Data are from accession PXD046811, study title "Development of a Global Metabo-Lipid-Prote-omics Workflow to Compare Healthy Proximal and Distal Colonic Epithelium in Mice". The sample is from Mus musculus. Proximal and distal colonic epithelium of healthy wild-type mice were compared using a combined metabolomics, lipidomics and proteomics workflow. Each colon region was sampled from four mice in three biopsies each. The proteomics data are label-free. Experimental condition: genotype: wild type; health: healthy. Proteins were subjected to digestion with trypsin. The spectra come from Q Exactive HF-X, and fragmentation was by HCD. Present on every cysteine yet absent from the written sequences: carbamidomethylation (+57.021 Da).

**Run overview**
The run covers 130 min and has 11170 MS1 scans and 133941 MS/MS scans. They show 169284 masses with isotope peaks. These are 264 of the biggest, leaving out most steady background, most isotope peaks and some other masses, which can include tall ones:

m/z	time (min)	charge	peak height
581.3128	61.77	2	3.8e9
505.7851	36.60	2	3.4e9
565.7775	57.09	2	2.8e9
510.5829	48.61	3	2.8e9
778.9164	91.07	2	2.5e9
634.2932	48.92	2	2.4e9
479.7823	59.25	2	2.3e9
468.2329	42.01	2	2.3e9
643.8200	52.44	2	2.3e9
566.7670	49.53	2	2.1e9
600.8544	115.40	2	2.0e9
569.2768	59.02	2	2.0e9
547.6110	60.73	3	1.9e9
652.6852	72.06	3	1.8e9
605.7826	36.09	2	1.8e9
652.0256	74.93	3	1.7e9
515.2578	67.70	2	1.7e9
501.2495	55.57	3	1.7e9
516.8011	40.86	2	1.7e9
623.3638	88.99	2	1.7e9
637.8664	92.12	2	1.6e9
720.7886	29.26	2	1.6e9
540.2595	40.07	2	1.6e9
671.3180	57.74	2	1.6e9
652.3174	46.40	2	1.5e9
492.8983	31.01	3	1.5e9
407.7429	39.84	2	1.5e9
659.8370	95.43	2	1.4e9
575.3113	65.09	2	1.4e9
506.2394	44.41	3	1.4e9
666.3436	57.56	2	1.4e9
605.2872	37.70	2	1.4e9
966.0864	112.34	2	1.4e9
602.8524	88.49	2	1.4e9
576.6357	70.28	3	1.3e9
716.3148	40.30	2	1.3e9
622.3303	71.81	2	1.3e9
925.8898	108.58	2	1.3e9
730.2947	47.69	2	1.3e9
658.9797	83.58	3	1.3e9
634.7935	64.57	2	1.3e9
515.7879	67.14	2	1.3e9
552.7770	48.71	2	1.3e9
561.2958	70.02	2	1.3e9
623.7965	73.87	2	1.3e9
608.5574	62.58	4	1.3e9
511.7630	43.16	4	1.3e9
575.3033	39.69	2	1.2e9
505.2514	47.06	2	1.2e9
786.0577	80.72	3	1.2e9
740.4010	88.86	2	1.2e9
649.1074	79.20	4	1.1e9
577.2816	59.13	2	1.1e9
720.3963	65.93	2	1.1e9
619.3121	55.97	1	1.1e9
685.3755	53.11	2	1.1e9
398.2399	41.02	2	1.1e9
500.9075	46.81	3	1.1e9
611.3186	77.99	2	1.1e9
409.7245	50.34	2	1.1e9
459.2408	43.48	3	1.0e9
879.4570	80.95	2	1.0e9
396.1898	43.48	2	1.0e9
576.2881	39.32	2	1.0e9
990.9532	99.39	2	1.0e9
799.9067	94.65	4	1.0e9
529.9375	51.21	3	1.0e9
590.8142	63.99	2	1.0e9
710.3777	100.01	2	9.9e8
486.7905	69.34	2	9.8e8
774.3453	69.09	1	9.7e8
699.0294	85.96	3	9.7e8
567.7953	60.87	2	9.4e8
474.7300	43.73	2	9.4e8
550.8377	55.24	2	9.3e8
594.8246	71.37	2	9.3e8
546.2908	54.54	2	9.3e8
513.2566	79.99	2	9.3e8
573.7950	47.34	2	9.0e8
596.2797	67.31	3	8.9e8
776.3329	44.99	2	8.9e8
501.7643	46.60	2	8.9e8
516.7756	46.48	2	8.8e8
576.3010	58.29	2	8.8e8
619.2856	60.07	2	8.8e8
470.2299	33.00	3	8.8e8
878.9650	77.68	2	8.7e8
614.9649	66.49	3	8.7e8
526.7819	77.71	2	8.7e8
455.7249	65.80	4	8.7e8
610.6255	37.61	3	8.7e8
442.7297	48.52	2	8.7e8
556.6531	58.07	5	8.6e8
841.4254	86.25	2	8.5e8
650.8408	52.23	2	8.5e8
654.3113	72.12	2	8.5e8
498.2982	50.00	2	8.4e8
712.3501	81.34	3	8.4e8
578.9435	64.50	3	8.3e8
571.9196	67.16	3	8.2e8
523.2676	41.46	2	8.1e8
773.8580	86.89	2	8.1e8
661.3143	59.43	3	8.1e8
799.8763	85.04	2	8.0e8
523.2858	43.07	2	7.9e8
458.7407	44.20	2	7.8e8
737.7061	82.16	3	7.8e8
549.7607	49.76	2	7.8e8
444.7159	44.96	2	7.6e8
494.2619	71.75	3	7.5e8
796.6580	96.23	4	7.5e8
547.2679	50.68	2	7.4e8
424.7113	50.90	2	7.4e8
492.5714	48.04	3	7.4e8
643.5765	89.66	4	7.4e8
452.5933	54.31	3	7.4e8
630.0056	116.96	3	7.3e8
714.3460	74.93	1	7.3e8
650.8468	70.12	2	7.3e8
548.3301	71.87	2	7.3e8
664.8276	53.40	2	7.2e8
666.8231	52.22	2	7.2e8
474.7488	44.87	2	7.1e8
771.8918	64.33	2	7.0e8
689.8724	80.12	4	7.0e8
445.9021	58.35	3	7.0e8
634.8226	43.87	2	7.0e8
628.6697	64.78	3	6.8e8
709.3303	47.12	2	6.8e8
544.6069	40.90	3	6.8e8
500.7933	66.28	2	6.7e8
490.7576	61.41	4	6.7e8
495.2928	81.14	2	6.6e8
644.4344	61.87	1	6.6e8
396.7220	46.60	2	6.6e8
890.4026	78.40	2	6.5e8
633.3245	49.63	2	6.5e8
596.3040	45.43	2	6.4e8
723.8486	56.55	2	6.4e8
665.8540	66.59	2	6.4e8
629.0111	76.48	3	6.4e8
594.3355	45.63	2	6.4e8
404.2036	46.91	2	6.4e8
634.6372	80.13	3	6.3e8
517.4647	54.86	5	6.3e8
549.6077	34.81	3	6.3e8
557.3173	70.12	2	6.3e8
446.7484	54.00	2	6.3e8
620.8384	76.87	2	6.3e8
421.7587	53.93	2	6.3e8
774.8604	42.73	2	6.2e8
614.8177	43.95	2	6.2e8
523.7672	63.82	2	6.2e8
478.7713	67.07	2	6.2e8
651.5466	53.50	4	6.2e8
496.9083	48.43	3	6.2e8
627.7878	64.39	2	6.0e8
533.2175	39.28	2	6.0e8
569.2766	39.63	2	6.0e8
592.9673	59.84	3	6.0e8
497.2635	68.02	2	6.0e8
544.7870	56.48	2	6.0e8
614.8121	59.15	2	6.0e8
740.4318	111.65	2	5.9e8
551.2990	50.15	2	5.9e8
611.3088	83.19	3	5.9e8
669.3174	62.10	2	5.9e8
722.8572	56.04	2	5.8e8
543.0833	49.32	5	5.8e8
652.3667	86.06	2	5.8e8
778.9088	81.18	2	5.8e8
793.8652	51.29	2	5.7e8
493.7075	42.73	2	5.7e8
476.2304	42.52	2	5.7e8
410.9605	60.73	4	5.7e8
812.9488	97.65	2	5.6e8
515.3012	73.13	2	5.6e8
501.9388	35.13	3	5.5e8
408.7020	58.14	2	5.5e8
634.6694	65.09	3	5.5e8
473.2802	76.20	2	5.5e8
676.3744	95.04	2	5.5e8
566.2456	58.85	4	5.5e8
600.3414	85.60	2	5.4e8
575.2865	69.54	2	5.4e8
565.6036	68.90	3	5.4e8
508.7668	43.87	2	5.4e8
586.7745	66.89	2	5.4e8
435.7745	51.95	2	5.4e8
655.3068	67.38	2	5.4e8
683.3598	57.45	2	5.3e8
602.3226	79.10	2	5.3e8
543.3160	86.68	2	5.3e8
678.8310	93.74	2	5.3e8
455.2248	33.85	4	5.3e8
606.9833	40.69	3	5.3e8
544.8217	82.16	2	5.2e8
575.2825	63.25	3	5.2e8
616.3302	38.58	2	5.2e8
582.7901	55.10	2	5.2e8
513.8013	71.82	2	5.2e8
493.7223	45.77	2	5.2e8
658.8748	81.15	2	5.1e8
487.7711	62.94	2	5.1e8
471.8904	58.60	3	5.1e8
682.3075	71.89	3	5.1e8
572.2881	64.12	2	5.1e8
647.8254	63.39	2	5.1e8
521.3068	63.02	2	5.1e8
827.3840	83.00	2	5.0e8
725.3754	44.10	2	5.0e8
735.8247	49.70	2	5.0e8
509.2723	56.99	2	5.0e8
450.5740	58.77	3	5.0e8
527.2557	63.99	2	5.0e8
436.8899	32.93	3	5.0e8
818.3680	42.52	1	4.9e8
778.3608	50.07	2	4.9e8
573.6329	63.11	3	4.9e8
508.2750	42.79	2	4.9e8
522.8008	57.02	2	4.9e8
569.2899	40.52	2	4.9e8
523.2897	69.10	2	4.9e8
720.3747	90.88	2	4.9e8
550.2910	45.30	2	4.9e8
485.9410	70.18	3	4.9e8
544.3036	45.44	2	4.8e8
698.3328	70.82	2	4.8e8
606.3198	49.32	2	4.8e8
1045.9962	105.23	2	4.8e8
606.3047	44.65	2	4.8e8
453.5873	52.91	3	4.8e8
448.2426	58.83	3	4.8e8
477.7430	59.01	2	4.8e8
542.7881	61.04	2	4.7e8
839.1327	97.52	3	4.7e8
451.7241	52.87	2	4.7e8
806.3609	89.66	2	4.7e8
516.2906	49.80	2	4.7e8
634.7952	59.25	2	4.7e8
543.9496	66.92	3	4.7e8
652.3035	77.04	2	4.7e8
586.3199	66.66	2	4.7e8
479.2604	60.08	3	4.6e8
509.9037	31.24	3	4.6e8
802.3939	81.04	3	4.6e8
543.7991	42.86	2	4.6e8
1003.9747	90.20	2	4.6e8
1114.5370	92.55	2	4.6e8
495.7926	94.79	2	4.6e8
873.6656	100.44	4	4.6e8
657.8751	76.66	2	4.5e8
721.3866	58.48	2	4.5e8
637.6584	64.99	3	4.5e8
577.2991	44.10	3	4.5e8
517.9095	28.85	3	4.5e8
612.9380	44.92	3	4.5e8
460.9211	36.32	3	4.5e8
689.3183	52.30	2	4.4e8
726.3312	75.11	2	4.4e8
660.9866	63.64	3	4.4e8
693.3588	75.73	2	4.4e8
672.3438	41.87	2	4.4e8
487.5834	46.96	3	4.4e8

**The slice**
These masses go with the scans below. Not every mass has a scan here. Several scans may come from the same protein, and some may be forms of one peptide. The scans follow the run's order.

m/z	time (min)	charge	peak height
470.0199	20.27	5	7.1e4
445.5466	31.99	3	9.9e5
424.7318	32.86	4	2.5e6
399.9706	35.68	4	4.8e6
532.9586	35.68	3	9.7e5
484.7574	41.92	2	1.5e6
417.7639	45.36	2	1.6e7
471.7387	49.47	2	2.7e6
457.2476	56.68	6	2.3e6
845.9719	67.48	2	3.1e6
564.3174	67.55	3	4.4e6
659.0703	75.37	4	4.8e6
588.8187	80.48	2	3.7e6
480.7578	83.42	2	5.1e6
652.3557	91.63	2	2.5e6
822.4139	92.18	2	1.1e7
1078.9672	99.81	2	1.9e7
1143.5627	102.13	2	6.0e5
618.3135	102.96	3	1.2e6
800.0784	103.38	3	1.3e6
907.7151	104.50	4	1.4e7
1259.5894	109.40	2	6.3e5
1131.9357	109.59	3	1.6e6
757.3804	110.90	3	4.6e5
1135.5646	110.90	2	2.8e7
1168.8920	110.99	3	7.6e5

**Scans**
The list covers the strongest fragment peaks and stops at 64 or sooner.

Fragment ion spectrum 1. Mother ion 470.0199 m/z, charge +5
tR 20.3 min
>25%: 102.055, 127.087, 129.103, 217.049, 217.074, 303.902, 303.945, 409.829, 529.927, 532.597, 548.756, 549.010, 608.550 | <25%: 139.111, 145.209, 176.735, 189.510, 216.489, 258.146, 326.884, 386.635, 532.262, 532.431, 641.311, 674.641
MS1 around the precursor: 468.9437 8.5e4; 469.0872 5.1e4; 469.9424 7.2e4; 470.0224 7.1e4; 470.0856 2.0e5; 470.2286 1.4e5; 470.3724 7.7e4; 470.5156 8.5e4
Peak identities: no ion series assigned
Assignment: no reliable match

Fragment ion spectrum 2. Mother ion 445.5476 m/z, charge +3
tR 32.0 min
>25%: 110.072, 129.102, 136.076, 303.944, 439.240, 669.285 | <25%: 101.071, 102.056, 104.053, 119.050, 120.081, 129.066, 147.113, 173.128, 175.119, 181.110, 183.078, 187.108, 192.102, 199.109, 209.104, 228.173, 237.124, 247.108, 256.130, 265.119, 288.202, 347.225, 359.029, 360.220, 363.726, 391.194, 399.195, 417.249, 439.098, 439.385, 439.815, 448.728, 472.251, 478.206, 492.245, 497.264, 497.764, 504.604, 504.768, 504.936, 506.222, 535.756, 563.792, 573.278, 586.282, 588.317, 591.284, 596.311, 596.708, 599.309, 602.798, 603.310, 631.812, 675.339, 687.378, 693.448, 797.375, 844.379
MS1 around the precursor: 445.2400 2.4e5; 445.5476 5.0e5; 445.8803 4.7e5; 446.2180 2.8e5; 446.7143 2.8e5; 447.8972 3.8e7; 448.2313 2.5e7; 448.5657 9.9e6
Peak identities:
y1 +R: 175.119
y3 +SE: 391.194
y4 +D: 506.222
y5 +Y: 669.285
y6 +K: 797.375
y6²⁺: 399.195
y7²⁺ +V: 448.728
y8²⁺ +S: 492.245
y9²⁺ +S: 535.756
y10²⁺ +T: 586.282
b2 +YT: 265.119
b2-H2O: 247.108
a2: 237.124
Imm-E: 102.056
Imm-Y: 136.076
Assignment: YTSSVKYDSER
Estimated probability: 99%

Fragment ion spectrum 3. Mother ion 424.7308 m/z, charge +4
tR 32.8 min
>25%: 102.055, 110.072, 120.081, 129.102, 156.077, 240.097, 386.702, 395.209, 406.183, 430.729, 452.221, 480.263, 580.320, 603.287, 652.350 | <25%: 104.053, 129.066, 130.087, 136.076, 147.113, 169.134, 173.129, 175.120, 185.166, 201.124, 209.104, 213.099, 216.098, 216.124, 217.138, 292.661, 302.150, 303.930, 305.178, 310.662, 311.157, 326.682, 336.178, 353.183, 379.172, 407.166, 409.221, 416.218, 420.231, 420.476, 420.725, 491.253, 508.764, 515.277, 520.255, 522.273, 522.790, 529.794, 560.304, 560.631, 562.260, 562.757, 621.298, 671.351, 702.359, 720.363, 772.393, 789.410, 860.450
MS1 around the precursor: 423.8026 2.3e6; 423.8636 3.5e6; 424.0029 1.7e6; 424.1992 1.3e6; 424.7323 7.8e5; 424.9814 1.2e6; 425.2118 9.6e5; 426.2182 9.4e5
Peak identities:
y1 +H: 156.077
y2 +G: 213.099
y4 +PV: 409.221
y6 +SR: 652.350
y6²⁺: 326.682
y7 +H: 789.410
y7²⁺: 395.209
y8 +A: 860.450
y8²⁺: 430.729
y9²⁺ +V: 480.263
y10²⁺ +V: 529.794
y11²⁺ +T: 580.320
b10²⁺: 522.790
y7-NH3: 772.393
y7-NH3²⁺: 386.702
b4-H2O: 406.183
b4-NH3: 407.166
b5-NH3: 520.255
b6-NH3: 621.298
b6-H2O²⁺: 310.662
b6-NH3²⁺: 311.157
b7-NH3: 720.363
precursor-H2O⁴⁺: 420.231
precursor-NH3⁴⁺: 420.476
internal TV-CO: 173.129
internal TV: 201.124
internal AH: 209.104
Imm-H: 110.072
precursor-NH3⁴⁺ iso1: 420.725
Assignment: QGTHITVVAHSRPVGH
Estimated probability: 99%

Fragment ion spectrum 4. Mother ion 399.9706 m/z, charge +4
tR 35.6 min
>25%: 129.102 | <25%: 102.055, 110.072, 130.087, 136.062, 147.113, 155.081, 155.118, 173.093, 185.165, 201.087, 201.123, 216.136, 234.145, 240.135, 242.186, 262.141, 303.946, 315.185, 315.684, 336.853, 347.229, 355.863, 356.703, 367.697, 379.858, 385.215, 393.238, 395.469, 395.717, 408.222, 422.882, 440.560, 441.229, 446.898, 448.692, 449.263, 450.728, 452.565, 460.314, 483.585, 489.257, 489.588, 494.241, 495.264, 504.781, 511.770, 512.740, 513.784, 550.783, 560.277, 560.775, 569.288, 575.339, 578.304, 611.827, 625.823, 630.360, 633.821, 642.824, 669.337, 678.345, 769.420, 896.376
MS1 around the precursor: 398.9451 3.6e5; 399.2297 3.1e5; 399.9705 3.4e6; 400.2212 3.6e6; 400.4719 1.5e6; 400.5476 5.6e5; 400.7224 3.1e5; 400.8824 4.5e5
Peak identities:
y1 +K: 147.113
y2 +S: 234.145
y3 +L: 347.229
y4 +L: 460.314
y5 +D: 575.339
y6²⁺ +H: 356.703
y7 +G: 769.420
y7²⁺: 385.215
y8²⁺ +K: 449.263
y9²⁺ +E: 513.784
y10²⁺ +E: 578.304
y11²⁺ +E: 642.824
y12²⁺ +A: 678.345
y12³⁺: 452.565
y13³⁺ +K: 495.264
b2 +LK: 242.186
b9²⁺: 511.770
b10²⁺ +D: 569.288
b10³⁺: 379.858
b11²⁺ +L: 625.823
y1-H2O: 129.102
y1-NH3: 130.087
y2-H2O: 216.136
y9-H2O²⁺: 504.781
y11-H2O²⁺: 633.821
y12-H2O²⁺: 669.337
b10-H2O²⁺: 560.277
b10-NH3²⁺: 560.775
precursor-H2O⁴⁺: 395.469
precursor-NH3⁴⁺: 395.717
internal AE-CO: 173.093
internal AE: 201.087
internal LS: 201.123
Imm-E: 102.055
Imm-H: 110.072
Assignment: LKAEEEKGHDLLSK
Estimated probability: 99%

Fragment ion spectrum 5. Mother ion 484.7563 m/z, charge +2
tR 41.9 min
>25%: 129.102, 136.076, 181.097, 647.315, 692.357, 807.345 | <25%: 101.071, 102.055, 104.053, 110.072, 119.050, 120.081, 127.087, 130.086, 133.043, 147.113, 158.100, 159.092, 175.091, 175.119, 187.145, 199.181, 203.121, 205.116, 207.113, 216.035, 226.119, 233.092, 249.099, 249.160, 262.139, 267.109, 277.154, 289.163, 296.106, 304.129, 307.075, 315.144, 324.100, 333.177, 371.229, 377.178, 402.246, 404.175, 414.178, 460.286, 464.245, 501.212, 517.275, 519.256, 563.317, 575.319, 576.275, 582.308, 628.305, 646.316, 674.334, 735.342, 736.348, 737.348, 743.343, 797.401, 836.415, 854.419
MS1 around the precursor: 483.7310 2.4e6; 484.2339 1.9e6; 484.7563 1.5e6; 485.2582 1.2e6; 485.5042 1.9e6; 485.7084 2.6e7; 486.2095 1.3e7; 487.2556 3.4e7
Peak identities:
y1 +R: 175.119
y4 +TST: 464.245
y5 +V: 563.317
y6 +E: 692.357
b2 +YI: 277.154
a2: 249.160
Imm-E: 102.055
Imm-Y: 136.076
Assignment: YIEVTSTR
Estimated probability: 80%
Apparently also in the isolation window: YCAGWADK [z=2] - y1 147.113, y2 262.139, b2 324.100, y3 333.177, y4 519.256, y5 576.275, y6 647.315, y7 807.345

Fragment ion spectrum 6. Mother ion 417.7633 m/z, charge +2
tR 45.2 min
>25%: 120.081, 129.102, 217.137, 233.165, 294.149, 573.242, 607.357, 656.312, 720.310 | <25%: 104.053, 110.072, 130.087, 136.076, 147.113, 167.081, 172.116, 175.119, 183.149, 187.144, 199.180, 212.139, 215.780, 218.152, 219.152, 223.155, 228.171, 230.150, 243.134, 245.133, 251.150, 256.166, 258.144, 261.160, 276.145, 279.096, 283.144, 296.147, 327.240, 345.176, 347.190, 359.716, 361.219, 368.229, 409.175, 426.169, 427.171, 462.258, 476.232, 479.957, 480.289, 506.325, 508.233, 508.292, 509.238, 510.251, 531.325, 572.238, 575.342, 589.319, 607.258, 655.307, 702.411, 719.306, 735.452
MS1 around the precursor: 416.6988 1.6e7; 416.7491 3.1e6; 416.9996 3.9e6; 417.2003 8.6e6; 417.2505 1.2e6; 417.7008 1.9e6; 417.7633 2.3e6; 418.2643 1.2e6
Peak identities:
y1 +R: 175.119
y3 +SV: 361.219
y4 +F: 508.292
y5 +V: 607.357
y6 +K: 735.452
y6²⁺: 368.229
b2 +VK: 228.171
b3 +V: 327.240
y6-NH3²⁺: 359.716
Imm-F: 120.081
Assignment: VKVFSVR
Estimated probability: 95%

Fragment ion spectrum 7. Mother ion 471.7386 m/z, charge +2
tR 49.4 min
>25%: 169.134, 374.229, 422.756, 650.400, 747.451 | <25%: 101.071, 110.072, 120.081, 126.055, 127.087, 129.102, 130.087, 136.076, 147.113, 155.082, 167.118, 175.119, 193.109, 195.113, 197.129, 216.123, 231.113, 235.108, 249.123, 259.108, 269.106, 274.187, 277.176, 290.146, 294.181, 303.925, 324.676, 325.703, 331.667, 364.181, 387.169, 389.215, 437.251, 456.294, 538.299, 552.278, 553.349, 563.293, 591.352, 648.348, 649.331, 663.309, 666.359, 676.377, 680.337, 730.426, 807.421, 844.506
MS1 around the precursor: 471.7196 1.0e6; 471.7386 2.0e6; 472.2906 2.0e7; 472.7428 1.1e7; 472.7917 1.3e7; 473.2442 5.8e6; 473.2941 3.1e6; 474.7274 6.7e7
Peak identities:
y1 +R: 175.119
y2 +V: 274.187
y3 +Y: 437.251
y4 +T: 538.299
y5 +Q: 666.359
y5-H2O: 648.348
y5-NH3: 649.331
y5-H2O²⁺: 324.676
b2-H2O: 259.108
b3-H2O: 387.169
a2: 249.123
Imm-Q: 101.071
Imm-F: 120.081
Imm-Y: 136.076
Assignment: EFQTYVR
Estimated probability: 90%

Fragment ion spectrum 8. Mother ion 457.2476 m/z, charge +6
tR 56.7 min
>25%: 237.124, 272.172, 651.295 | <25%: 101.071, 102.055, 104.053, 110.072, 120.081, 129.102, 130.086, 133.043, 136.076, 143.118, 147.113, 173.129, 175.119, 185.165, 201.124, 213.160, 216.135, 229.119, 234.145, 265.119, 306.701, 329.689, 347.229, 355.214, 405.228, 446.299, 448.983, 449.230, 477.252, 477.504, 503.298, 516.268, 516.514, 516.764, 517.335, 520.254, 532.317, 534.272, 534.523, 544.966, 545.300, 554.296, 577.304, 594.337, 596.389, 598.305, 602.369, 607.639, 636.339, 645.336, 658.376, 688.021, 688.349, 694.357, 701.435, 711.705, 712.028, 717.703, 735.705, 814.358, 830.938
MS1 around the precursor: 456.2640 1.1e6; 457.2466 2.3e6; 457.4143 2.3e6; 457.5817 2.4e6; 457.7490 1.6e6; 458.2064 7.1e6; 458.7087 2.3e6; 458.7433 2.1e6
Peak identities:
y1 +K: 147.113
y2 +S: 234.145
y3 +L: 347.229
y4 +V: 446.299
y5 +A: 517.335
b20³⁺: 717.703
y1-H2O: 129.102
y1-NH3: 130.086
y2-H2O: 216.135
b5-NH3: 520.254
b16-NH3²⁺: 830.938
a1: 101.071
Imm-E: 102.055
Imm-H: 110.072
Imm-C(cam): 133.043
Assignment: QGTHITVVAHSRPVGHCLEAAAVLSK
Estimated probability: 60%

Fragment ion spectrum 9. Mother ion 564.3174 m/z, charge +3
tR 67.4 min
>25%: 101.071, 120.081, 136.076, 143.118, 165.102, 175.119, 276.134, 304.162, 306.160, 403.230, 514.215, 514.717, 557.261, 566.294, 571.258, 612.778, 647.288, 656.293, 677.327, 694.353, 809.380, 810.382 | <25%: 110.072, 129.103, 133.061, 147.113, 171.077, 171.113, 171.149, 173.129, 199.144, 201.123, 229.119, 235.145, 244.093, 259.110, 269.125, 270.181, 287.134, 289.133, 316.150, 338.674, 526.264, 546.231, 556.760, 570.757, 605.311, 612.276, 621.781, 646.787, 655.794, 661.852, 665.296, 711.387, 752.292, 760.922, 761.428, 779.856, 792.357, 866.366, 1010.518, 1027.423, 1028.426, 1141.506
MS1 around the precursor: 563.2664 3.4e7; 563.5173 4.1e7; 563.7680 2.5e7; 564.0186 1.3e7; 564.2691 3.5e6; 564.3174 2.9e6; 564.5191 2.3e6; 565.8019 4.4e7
Peak identities:
y1 +K: 147.113
y8: 1010.518
y10²⁺ +AQ: 605.311
y11²⁺ +L: 661.852
y12²⁺ +V: 711.387
y13²⁺ +V: 760.922
b2 +GI: 171.113
b3 +V: 270.181
y1-H2O: 129.103
a2: 143.118
Imm-Q: 101.071
Imm-Y: 136.076
y13²⁺ iso1: 761.428
Assignment: GIVVLAQSYKENEIK
Estimated probability: 90%
Apparently also in the isolation window: FQSSHHSTDITSLDQYVER [z=4] - y1 175.119, b2 276.134, y2 304.162, y3 403.230, y4 566.294, y5 694.353, y6 809.380, b9 1027.423

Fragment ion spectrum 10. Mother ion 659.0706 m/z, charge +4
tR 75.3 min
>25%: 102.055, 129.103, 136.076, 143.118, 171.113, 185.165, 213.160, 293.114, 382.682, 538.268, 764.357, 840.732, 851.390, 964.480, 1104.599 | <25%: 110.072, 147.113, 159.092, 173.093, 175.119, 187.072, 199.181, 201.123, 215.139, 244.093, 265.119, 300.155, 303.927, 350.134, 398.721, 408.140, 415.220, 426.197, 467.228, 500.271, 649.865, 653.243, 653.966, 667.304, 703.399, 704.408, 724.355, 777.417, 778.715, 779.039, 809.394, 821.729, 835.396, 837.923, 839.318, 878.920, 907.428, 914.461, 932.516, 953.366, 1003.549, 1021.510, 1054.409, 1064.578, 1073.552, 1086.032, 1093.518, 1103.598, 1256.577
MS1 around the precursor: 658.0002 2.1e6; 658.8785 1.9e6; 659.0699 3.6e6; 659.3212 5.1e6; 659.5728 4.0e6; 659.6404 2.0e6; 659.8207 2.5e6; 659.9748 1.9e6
Peak identities:
y1 +R: 175.119
y3 +YE: 467.228
y4 +A: 538.268
y5 +E: 667.304
y6 +P: 764.357
y6²⁺: 382.682
y7 +S: 851.390
y7²⁺: 426.197
y8 +I: 964.480
y9 +E: 1093.518
y10 +Y: 1256.577
y15²⁺: 914.461
y17²⁺ +DV: 1021.510
y18²⁺ +E: 1086.032
y18³⁺: 724.355
y19³⁺ +Y: 778.715
y20³⁺ +E: 821.729
y21³⁺ +G: 840.732
b2 +LG: 171.113
b3 +E: 300.155
b14²⁺: 835.396
a2: 143.118
internal GE: 187.072
internal IS: 201.123
internal EY-CO: 265.119
internal EY: 293.114
internal GEY: 350.134
internal YED: 408.140
Imm-E: 102.055
Imm-Y: 136.076
Assignment: LGEYEDVSKVEKYEISPEAYER
Estimated probability: 99%

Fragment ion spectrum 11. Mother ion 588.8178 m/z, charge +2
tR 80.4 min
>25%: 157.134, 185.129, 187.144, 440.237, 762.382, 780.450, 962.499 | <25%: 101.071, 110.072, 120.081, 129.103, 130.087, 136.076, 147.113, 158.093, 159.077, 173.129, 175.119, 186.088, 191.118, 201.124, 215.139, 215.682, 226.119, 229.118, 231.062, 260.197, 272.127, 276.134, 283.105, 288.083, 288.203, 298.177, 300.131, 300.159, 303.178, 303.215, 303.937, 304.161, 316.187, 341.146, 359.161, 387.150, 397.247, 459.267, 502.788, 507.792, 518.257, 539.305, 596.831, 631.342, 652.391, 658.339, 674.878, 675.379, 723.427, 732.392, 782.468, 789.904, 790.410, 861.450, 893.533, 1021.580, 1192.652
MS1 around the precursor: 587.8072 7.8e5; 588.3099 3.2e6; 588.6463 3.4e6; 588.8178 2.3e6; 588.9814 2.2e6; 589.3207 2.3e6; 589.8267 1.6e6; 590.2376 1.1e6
Peak identities:
y1 +R: 175.119
y2 +E: 304.161
y4 +VD: 518.257
y5 +L: 631.342
y6 +M: 762.382
y7 +V: 861.450
y8 +T: 962.499
b2 +TL: 215.139
b3 +T: 316.187
y1-NH3: 158.093
b3-H2O: 298.177
b4-H2O: 397.247
a2: 187.144
Assignment: TLTVMLVDER
Estimated probability: 99%
Apparently also in the isolation window: ALDDGVGNQLGALVHQR [z=3] - b2 185.129, y2 303.178, y3 440.237, y4 539.305, y5 652.391, y6 723.427, y7 780.450, y8 893.533, y11 1192.652

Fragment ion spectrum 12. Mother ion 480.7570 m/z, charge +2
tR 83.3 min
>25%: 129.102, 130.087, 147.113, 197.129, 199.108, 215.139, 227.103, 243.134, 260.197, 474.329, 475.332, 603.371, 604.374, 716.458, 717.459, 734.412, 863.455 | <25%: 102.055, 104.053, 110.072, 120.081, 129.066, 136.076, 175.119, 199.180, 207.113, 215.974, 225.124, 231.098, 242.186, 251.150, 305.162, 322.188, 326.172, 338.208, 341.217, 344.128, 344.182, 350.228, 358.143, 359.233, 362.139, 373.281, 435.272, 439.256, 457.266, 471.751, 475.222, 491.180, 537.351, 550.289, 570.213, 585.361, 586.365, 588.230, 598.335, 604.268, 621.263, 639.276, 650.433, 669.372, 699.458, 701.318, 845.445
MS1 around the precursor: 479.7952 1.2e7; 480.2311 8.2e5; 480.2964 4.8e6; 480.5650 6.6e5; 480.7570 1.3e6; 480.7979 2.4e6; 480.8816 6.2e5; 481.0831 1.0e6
Peak identities:
y1 +K: 147.113
y2 +L: 260.197
y3 +I: 373.281
y5 +TE: 603.371
y6 +M: 734.412
y7 +E: 863.455
b2 +PE: 227.103
b3 +M: 358.143
b5 +TE: 588.230
b6 +I: 701.318
y1-H2O: 129.102
y1-NH3: 130.087
y2-H2O: 242.186
y5-H2O: 585.361
y7-H2O: 845.445
a2: 199.108
precursor-H2O²⁺: 471.751
internal TEI-H2O: 326.172
internal EMT-H2O: 344.128
internal TEI: 344.182
internal EMT: 362.139
internal TEIL: 457.266
internal MTEI: 475.222
internal EMTE: 491.180
Imm-E: 102.055
Imm-M: 104.053
Assignment: PEMTEILK
Estimated probability: 98%

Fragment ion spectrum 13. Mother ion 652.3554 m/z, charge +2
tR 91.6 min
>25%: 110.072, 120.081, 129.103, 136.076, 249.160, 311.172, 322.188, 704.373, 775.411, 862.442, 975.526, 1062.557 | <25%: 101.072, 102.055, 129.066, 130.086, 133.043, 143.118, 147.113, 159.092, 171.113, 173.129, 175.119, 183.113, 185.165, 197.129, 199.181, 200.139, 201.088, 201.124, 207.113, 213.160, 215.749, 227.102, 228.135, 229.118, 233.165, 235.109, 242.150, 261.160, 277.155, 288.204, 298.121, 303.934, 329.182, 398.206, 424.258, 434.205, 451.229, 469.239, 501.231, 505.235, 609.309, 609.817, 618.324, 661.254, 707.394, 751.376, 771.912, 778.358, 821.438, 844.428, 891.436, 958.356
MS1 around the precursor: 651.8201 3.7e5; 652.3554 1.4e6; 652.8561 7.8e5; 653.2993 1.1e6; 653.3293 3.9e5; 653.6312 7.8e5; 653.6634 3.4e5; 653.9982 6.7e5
Peak identities:
y1 +R: 175.119
y2 +F: 322.188
y6: 704.373
y7 +A: 775.411
y8 +S: 862.442
y9 +I: 975.526
y10 +S: 1062.557
b2 +GA: 129.066
b3 +L: 242.150
b4 +S: 329.182
y8-H2O: 844.428
b4-H2O: 311.172
b5-H2O: 424.258
a2: 101.072
internal LG-CO: 143.118
internal LG: 171.113
internal LS-CO: 173.129
internal LS-H2O: 183.113
internal LS: 201.124
Imm-F: 120.081
Assignment: GALSISAPLGDFR
Estimated probability: 99%

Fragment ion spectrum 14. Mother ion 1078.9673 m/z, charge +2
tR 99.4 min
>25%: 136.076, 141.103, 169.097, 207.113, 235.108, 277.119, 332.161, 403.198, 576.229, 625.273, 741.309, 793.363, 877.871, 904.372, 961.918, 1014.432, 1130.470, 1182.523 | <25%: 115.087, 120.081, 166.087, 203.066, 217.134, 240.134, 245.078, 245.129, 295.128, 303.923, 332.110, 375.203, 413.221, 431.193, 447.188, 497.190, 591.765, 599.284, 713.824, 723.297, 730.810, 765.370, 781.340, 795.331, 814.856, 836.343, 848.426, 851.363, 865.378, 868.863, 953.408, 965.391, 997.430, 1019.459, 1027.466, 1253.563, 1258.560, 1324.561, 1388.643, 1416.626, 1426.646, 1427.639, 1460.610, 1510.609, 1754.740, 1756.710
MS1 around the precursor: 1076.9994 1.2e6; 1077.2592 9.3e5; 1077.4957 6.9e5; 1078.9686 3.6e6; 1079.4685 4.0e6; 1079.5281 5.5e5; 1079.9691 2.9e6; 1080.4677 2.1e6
Peak identities:
y1 +F: 166.087
y2 +E: 295.128
y4 +SD: 497.190
y6 +PF: 741.309
y7 +Y: 904.372
y9 +PE: 1130.470
y11 +GH: 1324.561
y13 +GE: 1510.609
y15 +PF: 1754.740
y15²⁺: 877.871
y17²⁺ +PA: 961.918
y18²⁺ +A: 997.430
b2 +YA: 235.108
b3 +P: 332.161
b4 +A: 403.198
b10: 1027.466
b12 +PE: 1253.563
b13 +Y: 1416.626
y2-H2O: 277.119
y6-H2O: 723.297
y15-H2O²⁺: 868.863
a2: 207.113
a4: 375.203
internal AP-CO: 141.103
internal AP: 169.097
internal SD: 203.066
internal PF-CO: 217.134
internal APA: 240.134
internal DE: 245.078
internal PF: 245.129
internal SDE: 332.110
internal PAPF: 413.221
internal PFGE: 431.193
internal PFSD: 447.188
internal PFSDE: 576.229
internal PAPFGE: 599.284
internal PFGEGH: 625.273
Imm-F: 120.081
Imm-Y: 136.076
Assignment: YAPAPFGEGHPEYPFSDEF
Estimated probability: 99%

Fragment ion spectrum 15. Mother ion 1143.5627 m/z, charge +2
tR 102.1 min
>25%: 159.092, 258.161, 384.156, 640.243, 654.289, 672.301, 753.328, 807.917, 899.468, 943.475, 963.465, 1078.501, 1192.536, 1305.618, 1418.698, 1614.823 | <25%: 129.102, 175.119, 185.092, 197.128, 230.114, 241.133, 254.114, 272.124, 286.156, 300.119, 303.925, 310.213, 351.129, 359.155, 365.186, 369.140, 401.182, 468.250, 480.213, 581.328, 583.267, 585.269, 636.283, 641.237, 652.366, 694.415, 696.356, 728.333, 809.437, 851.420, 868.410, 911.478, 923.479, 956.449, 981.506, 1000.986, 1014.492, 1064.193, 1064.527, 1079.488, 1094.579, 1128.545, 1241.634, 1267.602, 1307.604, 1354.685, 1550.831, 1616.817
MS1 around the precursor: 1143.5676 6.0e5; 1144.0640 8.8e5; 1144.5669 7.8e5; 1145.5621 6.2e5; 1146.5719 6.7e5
Peak identities:
y3 +M(+15.99)AK: 365.186
y4 +D: 480.213
y5 +C: 640.243
y6 +L: 753.328
y8 +PI: 963.465
y9 +D: 1078.501
y10 +N: 1192.536
y11 +L: 1305.618
y12 +L: 1418.698
y14 +PV: 1614.823
y14²⁺: 807.917
y17²⁺ +PSS: 943.475
y18²⁺ +D: 1000.986
b2 +WV: 286.156
b3 +D: 401.182
b5 +PS: 585.269
b6 +S: 672.301
b9 +PVL: 981.506
b10 +L: 1094.579
y1-H2O: 129.102
y8-CH4SO: 899.468
y9-CH4SO: 1014.492
y10-CH4SO: 1128.545
y14-CH4SO: 1550.831
y17-CH4SO²⁺: 911.478
b6-H2O: 654.289
a2: 258.161
internal PS: 185.092
internal PV: 197.128
internal PSS-H2O: 254.114
internal PSS: 272.124
internal DPS: 300.119
internal PVL: 310.213
internal PSSPVL: 581.328
internal PVLLND: 652.366
Imm-W: 159.092
Assignment: WVDPSSPVLLNDPILCDM(+15.99)AK
Estimated probability: 99%
Apparently also in the isolation window: SAAEMYGSVPEHPSPSPLLSSSFDLDYDFQR [z=3] - y1 175.119, b3 230.114, b4 359.155, y5 728.333, y7 956.449

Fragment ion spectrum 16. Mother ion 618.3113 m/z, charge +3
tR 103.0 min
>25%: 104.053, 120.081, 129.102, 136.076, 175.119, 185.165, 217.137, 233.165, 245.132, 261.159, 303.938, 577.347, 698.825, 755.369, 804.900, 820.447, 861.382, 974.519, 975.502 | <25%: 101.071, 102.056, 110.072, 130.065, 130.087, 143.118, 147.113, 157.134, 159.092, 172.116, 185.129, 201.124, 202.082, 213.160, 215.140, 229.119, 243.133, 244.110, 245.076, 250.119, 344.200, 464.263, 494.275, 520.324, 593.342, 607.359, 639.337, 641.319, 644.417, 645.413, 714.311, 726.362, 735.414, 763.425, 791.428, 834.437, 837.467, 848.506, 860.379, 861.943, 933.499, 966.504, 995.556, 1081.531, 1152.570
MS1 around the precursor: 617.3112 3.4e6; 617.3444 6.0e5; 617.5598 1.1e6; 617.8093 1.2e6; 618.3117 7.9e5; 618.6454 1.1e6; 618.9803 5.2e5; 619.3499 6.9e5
Peak identities:
y1 +K: 147.113
y5: 593.342
y7 +ML: 837.467
y8 +E: 966.504
y9 +D: 1081.531
y10 +A: 1152.570
y12²⁺ +DE: 698.825
y13²⁺ +L: 755.369
y14²⁺ +V: 804.900
b2 +ML: 245.132
b3 +V: 344.200
y1-H2O: 129.102
y1-NH3: 130.087
y7-NH3: 820.447
a2: 217.137
Imm-E: 102.056
Imm-M: 104.053
Imm-F: 120.081
Assignment: MLVLDEADEMLNKGFK
Estimated probability: 99%

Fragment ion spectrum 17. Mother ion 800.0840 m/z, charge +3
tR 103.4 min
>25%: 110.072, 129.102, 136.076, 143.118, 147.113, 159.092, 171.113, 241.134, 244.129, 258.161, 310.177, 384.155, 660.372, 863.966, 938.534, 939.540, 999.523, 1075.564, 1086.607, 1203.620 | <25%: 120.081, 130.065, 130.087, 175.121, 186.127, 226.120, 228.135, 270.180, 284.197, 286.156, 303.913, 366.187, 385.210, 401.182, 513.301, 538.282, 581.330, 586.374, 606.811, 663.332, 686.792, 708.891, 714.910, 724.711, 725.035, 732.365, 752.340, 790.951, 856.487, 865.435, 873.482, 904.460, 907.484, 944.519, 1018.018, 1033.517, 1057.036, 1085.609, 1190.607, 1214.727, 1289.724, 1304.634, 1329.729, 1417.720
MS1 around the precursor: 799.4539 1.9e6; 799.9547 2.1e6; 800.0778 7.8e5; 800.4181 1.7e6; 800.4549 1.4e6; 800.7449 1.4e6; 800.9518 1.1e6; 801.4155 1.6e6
Against scan 15, this peptide measures about 112.12 Da heavier. Recurring here: scan 15's b2 and b3. Moved by the same mass, divided by the ion's charge: that scan's y6 to 865.435 (y7 here), y8 to 1075.564 (y9 here), y10 to 1304.634 (y11 here), y11 to 1417.720 (y12 here), y14²⁺ to 863.966 (y15²⁺ here).
Peak identities:
y1 +K: 147.113
y6: 752.340
y7 +L: 865.435
y9 +PI: 1075.564
y9²⁺: 538.282
y11 +ND: 1304.634
y12 +L: 1417.720
y15²⁺ +PVL: 863.966
y16²⁺ +S: 907.484
y18²⁺ +PS: 999.523
y19²⁺ +D: 1057.036
b2 +WV: 286.156
b3 +D: 401.182
y1-H2O: 129.102
y1-NH3: 130.087
a2: 258.161
internal PSSPVL: 581.330
Imm-W: 159.092
Assignment: WVDPSSPVLLNDPILCDMAKK
Estimated probability: 90%

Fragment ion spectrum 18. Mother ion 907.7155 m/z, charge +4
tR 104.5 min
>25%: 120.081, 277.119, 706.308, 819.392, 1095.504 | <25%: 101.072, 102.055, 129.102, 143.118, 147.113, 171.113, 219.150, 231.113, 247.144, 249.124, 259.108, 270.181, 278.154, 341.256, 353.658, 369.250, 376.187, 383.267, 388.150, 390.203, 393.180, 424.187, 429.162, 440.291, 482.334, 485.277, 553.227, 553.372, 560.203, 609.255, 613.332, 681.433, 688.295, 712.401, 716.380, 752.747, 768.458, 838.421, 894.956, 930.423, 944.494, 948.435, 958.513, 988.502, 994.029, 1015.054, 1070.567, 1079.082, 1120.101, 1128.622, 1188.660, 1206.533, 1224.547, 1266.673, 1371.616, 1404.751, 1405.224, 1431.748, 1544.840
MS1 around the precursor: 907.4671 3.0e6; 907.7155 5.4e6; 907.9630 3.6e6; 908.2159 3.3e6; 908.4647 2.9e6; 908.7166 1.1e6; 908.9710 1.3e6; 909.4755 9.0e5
Peak identities:
y1 +K: 147.113
y2 +M: 278.154
y3 +D: 393.180
y5 +SE: 609.255
y6 +P: 706.308
y6²⁺: 353.658
y7 +L: 819.392
y8 +E: 948.435
y9 +F: 1095.504
y10 +E: 1224.547
y11 +F: 1371.616
b2 +GI: 171.113
b3 +V: 270.181
b4 +V: 369.250
b5 +L: 482.334
b6 +A: 553.372
b7 +Q: 681.433
b8 +S: 768.458
b11 +YKE: 1188.660
b13 +NE: 1431.748
b13²⁺: 716.380
b14 +I: 1544.840
b17²⁺ +KEN: 958.513
b18²⁺ +I: 1015.054
b19²⁺ +Q: 1079.082
b20²⁺ +V: 1128.622
b20³⁺: 752.747
b22²⁺ +FE: 1266.673
y1-H2O: 129.102
y6-H2O: 688.295
y8-H2O: 930.423
y10-H2O: 1206.533
b19-NH3²⁺: 1070.567
b20-NH3²⁺: 1120.101
a2: 143.118
a4: 341.256
internal VF-CO: 219.150
internal VF: 247.144
internal FE-CO: 249.124
internal FE-H2O: 259.108
internal FE: 277.119
internal VFE: 376.187
internal VVLA: 383.267
internal FEL: 390.203
internal FEF: 424.187
internal PSED: 429.162
internal FEFE: 553.227
internal PSEDM: 560.203
Imm-Q: 101.072
Imm-E: 102.055
Imm-F: 120.081
Assignment: GIVVLAQSYKENEIKENIQVFEFELPSEDMK picked at isotope +1
Estimated probability: 99%

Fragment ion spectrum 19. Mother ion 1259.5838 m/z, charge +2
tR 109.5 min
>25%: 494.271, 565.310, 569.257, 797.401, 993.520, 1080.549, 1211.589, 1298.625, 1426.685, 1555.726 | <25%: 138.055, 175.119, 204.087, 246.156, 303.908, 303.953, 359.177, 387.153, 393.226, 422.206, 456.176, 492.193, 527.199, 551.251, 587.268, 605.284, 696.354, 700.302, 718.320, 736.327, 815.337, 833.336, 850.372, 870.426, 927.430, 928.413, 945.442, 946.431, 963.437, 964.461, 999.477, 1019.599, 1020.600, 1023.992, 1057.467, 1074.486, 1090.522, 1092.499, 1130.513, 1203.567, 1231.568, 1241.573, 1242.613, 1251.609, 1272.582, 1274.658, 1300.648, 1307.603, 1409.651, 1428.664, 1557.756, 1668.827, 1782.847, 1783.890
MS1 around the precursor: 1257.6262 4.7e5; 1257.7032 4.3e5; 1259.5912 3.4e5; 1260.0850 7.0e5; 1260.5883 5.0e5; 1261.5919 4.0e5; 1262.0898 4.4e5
Peak identities:
y1 +R: 175.119
y2 +A: 246.156
y3 +F: 393.226
y4 +T: 494.271
y5 +A: 565.310
y6 +M: 696.354
y7 +T: 797.401
y9 +PV: 993.520
y10 +S: 1080.549
y11 +M: 1211.589
y12 +S: 1298.625
y13 +Q: 1426.685
y14 +E: 1555.726
y15 +L: 1668.827
y16 +N: 1782.847
b5: 492.193
b6 +L: 605.284
b7 +M: 736.327
b8 +N: 850.372
b9 +L: 963.437
b10 +E: 1092.499
b12 +QS: 1307.603
y13-NH3: 1409.651
b4-H2O: 387.153
b6-H2O: 587.268
b7-H2O: 718.320
b8-NH3: 833.336
b9-H2O: 945.442
b9-NH3: 946.431
b10-H2O: 1074.486
internal LMN: 359.177
Assignment: SSTESLMNLEQSMSPVTMATFAR
Estimated probability: 99%

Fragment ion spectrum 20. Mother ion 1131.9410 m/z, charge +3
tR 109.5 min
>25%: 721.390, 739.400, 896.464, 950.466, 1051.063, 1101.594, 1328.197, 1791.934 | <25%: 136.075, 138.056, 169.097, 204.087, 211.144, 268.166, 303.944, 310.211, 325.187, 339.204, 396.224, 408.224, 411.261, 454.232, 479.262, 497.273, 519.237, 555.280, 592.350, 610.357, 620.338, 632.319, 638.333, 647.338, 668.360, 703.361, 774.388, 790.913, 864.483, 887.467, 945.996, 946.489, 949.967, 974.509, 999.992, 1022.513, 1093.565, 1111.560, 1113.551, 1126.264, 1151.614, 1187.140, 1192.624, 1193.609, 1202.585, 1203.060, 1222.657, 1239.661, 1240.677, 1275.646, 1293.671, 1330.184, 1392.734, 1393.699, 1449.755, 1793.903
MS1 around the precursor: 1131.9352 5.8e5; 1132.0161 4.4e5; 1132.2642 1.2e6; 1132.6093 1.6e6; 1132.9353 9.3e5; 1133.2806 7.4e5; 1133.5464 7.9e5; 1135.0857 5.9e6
Peak identities:
y4: 519.237
y5 +I: 632.319
y6 +A: 703.361
y7 +A: 774.388
y8 +L: 887.467
y9 +S: 974.509
y10 +H: 1111.560
y15²⁺: 790.913
y17 +PN: 1791.934
y17²⁺: 896.464
y18²⁺ +V: 945.996
y20²⁺ +PI: 1051.063
y21²⁺ +T: 1101.594
y26²⁺: 1328.197
y27²⁺ +E: 1392.734
b2 +AP: 169.097
b3 +V: 268.166
b4 +A: 339.204
b5 +G: 396.224
b6 +T: 497.273
b7 +L: 610.357
b8 +E: 739.400
b11 +PDA: 1022.513
b12 +A: 1093.565
b13 +V: 1192.624
b14 +T: 1293.671
b6-H2O: 479.262
b7-H2O: 592.350
b8-H2O: 721.390
b14-H2O: 1275.646
precursor-NH3³⁺: 1126.264
internal PI: 211.144
internal PIV: 310.211
internal PVAG: 325.187
internal VPNP: 408.224
internal VTPI: 411.261
internal PDAAV: 454.232
internal PDAAVT: 555.280
Assignment: APVAGTLEPDAAVTPIVPNPASLTHSLAAICSPR
Estimated probability: 85%

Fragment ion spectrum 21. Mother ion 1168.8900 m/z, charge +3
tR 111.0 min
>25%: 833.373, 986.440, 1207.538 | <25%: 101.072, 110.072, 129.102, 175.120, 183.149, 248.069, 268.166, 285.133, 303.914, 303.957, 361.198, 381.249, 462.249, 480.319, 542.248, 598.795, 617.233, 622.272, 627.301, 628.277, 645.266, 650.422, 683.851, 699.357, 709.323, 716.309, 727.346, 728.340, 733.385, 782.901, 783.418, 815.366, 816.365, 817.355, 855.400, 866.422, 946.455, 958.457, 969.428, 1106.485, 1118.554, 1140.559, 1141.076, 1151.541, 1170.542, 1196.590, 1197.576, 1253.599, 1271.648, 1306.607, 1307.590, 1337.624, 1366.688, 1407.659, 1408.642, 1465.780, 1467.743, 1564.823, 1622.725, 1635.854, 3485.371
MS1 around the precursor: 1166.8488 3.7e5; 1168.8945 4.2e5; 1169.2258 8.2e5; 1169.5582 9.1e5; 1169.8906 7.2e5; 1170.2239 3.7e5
Peak identities:
y1 +R: 175.120
y2 +W: 361.198
y3 +T: 462.249
y4 +C: 622.272
y6 +PN: 833.373
y7 +I: 946.455
y8 +C: 1106.485
y9 +T: 1207.538
y10 +V: 1306.607
y11 +T: 1407.659
y13 +SQ: 1622.725
b2 +HF: 285.133
b5 +IDD: 628.277
b6 +V: 727.346
b7 +Q: 855.400
b8 +M: 986.440
b9²⁺ +P: 542.248
b10 +L: 1196.590
b10²⁺: 598.795
b11 +G: 1253.599
b11²⁺: 627.301
b12 +L: 1366.688
b12²⁺: 683.851
b13 +V: 1465.780
b13²⁺: 733.385
b14 +V: 1564.823
b14²⁺: 782.901
b15 +A: 1635.854
y6-H2O: 815.366
b6-H2O: 709.323
b8-NH3: 969.428
b21-H2O²⁺: 1140.559
b21-NH3²⁺: 1141.076
internal SC: 248.069
internal PLG: 268.166
internal PLGL: 381.249
internal PLGLV: 480.319
Imm-Q: 101.072
Imm-H: 110.072
Assignment: HFIDDVQMPLGLVVASCSQTVTCIPNCTWR
Estimated probability: 99%

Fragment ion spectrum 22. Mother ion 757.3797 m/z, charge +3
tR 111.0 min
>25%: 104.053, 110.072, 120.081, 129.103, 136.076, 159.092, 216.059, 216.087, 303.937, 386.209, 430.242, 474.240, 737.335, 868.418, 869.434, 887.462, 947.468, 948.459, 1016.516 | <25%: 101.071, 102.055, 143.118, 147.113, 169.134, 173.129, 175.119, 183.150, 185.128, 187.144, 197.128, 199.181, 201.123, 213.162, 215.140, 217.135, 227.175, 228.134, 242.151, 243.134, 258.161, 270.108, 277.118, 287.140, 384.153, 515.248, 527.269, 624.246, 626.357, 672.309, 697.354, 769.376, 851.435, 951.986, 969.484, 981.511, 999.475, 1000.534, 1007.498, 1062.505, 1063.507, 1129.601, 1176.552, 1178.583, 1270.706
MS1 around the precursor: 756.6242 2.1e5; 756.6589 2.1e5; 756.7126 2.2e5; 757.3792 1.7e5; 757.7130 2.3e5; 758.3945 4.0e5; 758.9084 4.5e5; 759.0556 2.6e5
Relative to scan 15, this peptide measures about 15.99 Da lighter. Shared peaks include scan 15's b6 and b9. Shifted by that mass: scan 15's y5 to 624.246, y6 to 737.335, y8 to 947.468, y9 to 1062.505, y10 to 1176.552.
Peak identities:
y1 +K: 147.113
y5: 624.246
y6 +L: 737.335
y8 +PI: 947.468
y8²⁺: 474.240
y9 +D: 1062.505
y10 +N: 1176.552
b6: 672.309
b8 +PV: 868.418
b9 +L: 981.511
y1-H2O: 129.103
y2-NH3: 201.123
a2: 258.161
Imm-M: 104.053
Imm-W: 159.092
y9 iso1: 1063.507
Assignment: WVDPSSPVLLNDPILCDMAK
Estimated probability: 90%

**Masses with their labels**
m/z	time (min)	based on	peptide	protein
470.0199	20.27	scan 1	unknown	-
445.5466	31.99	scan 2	YTSSVKYDSER	Rflnb
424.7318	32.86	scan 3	QGTHITVVAHSRPVGH	Pdhb
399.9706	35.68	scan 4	LKAEEEKGHDLLSK	Filip1l
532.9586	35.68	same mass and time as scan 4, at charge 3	LKAEEEKGHDLLSK	Filip1l
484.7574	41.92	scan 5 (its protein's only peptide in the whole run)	YIEVTSTR (uncertain)	Tns4, if the peptide is right (rests on one peptide)
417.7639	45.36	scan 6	VKVFSVR	Etfa
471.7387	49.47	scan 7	EFQTYVR	Ap3b1
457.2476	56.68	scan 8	QGTHITVVAHSRPVGHCLEAAAVLSK (uncertain)	Pdhb, if the peptide is right
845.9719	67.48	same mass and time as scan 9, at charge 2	GIVVLAQSYKENEIK	Akr1c19
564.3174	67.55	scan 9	GIVVLAQSYKENEIK	Akr1c19
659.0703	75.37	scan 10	LGEYEDVSKVEKYEISPEAYER	Tbcb
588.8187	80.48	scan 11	TLTVMLVDER	Filip1l
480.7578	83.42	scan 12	PEMTEILK	Etfa
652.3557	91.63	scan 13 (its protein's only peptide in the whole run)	GALSISAPLGDFR	Cdc42ep5 (rests on one peptide)
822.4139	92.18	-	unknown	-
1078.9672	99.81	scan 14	YAPAPFGEGHPEYPFSDEF	Akr1c19
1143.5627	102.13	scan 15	WVDPSSPVLLNDPILCDM(+15.99)AK	Akr1c19
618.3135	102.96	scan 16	MLVLDEADEMLNKGFK	Eif4a3
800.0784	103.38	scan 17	WVDPSSPVLLNDPILCDMAKK	Akr1c19
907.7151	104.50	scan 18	GIVVLAQSYKENEIKENIQVFEFELPSEDMK picked at isotope +1	Akr1c19
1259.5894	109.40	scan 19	SSTESLMNLEQSMSPVTMATFAR	Filip1l
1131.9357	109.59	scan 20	APVAGTLEPDAAVTPIVPNPASLTHSLAAICSPR	Rflnb
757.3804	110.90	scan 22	WVDPSSPVLLNDPILCDMAK	Akr1c19
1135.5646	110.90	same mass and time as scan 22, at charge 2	WVDPSSPVLLNDPILCDMAK	Akr1c19
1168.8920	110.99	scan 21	HFIDDVQMPLGLVVASCSQTVTCIPNCTWR	Rflnb

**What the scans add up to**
- Scans 2, 20 and 21: 3 peptides of Refilin-B (Rflnb, Q5SVD0). These scans cover residues 53-86 and 108-148 of its 216 residues.
- Scans 4, 11 and 19: 3 peptides of Filamin A-interacting protein 1-like (Filip1l, Q6P6L0). These scans cover residues 493-502, 569-582 and 959-981 of its 1131 residues.
- Scans 6 and 12: 2 peptides of Electron transfer flavoprotein subunit alpha, mitochondrial (Etfa, Q99LC5). These scans cover residues 163-169 and 324-331 of its 333 residues.
- Scans 9, 14, 15, 17, 18 and 22: 5 peptides of Aldo-keto reductase family 1, member C19 (Akr1c19, G3X9Y6). These scans cover residues 227-247, 264-294 and 305-323 of its 323 residues.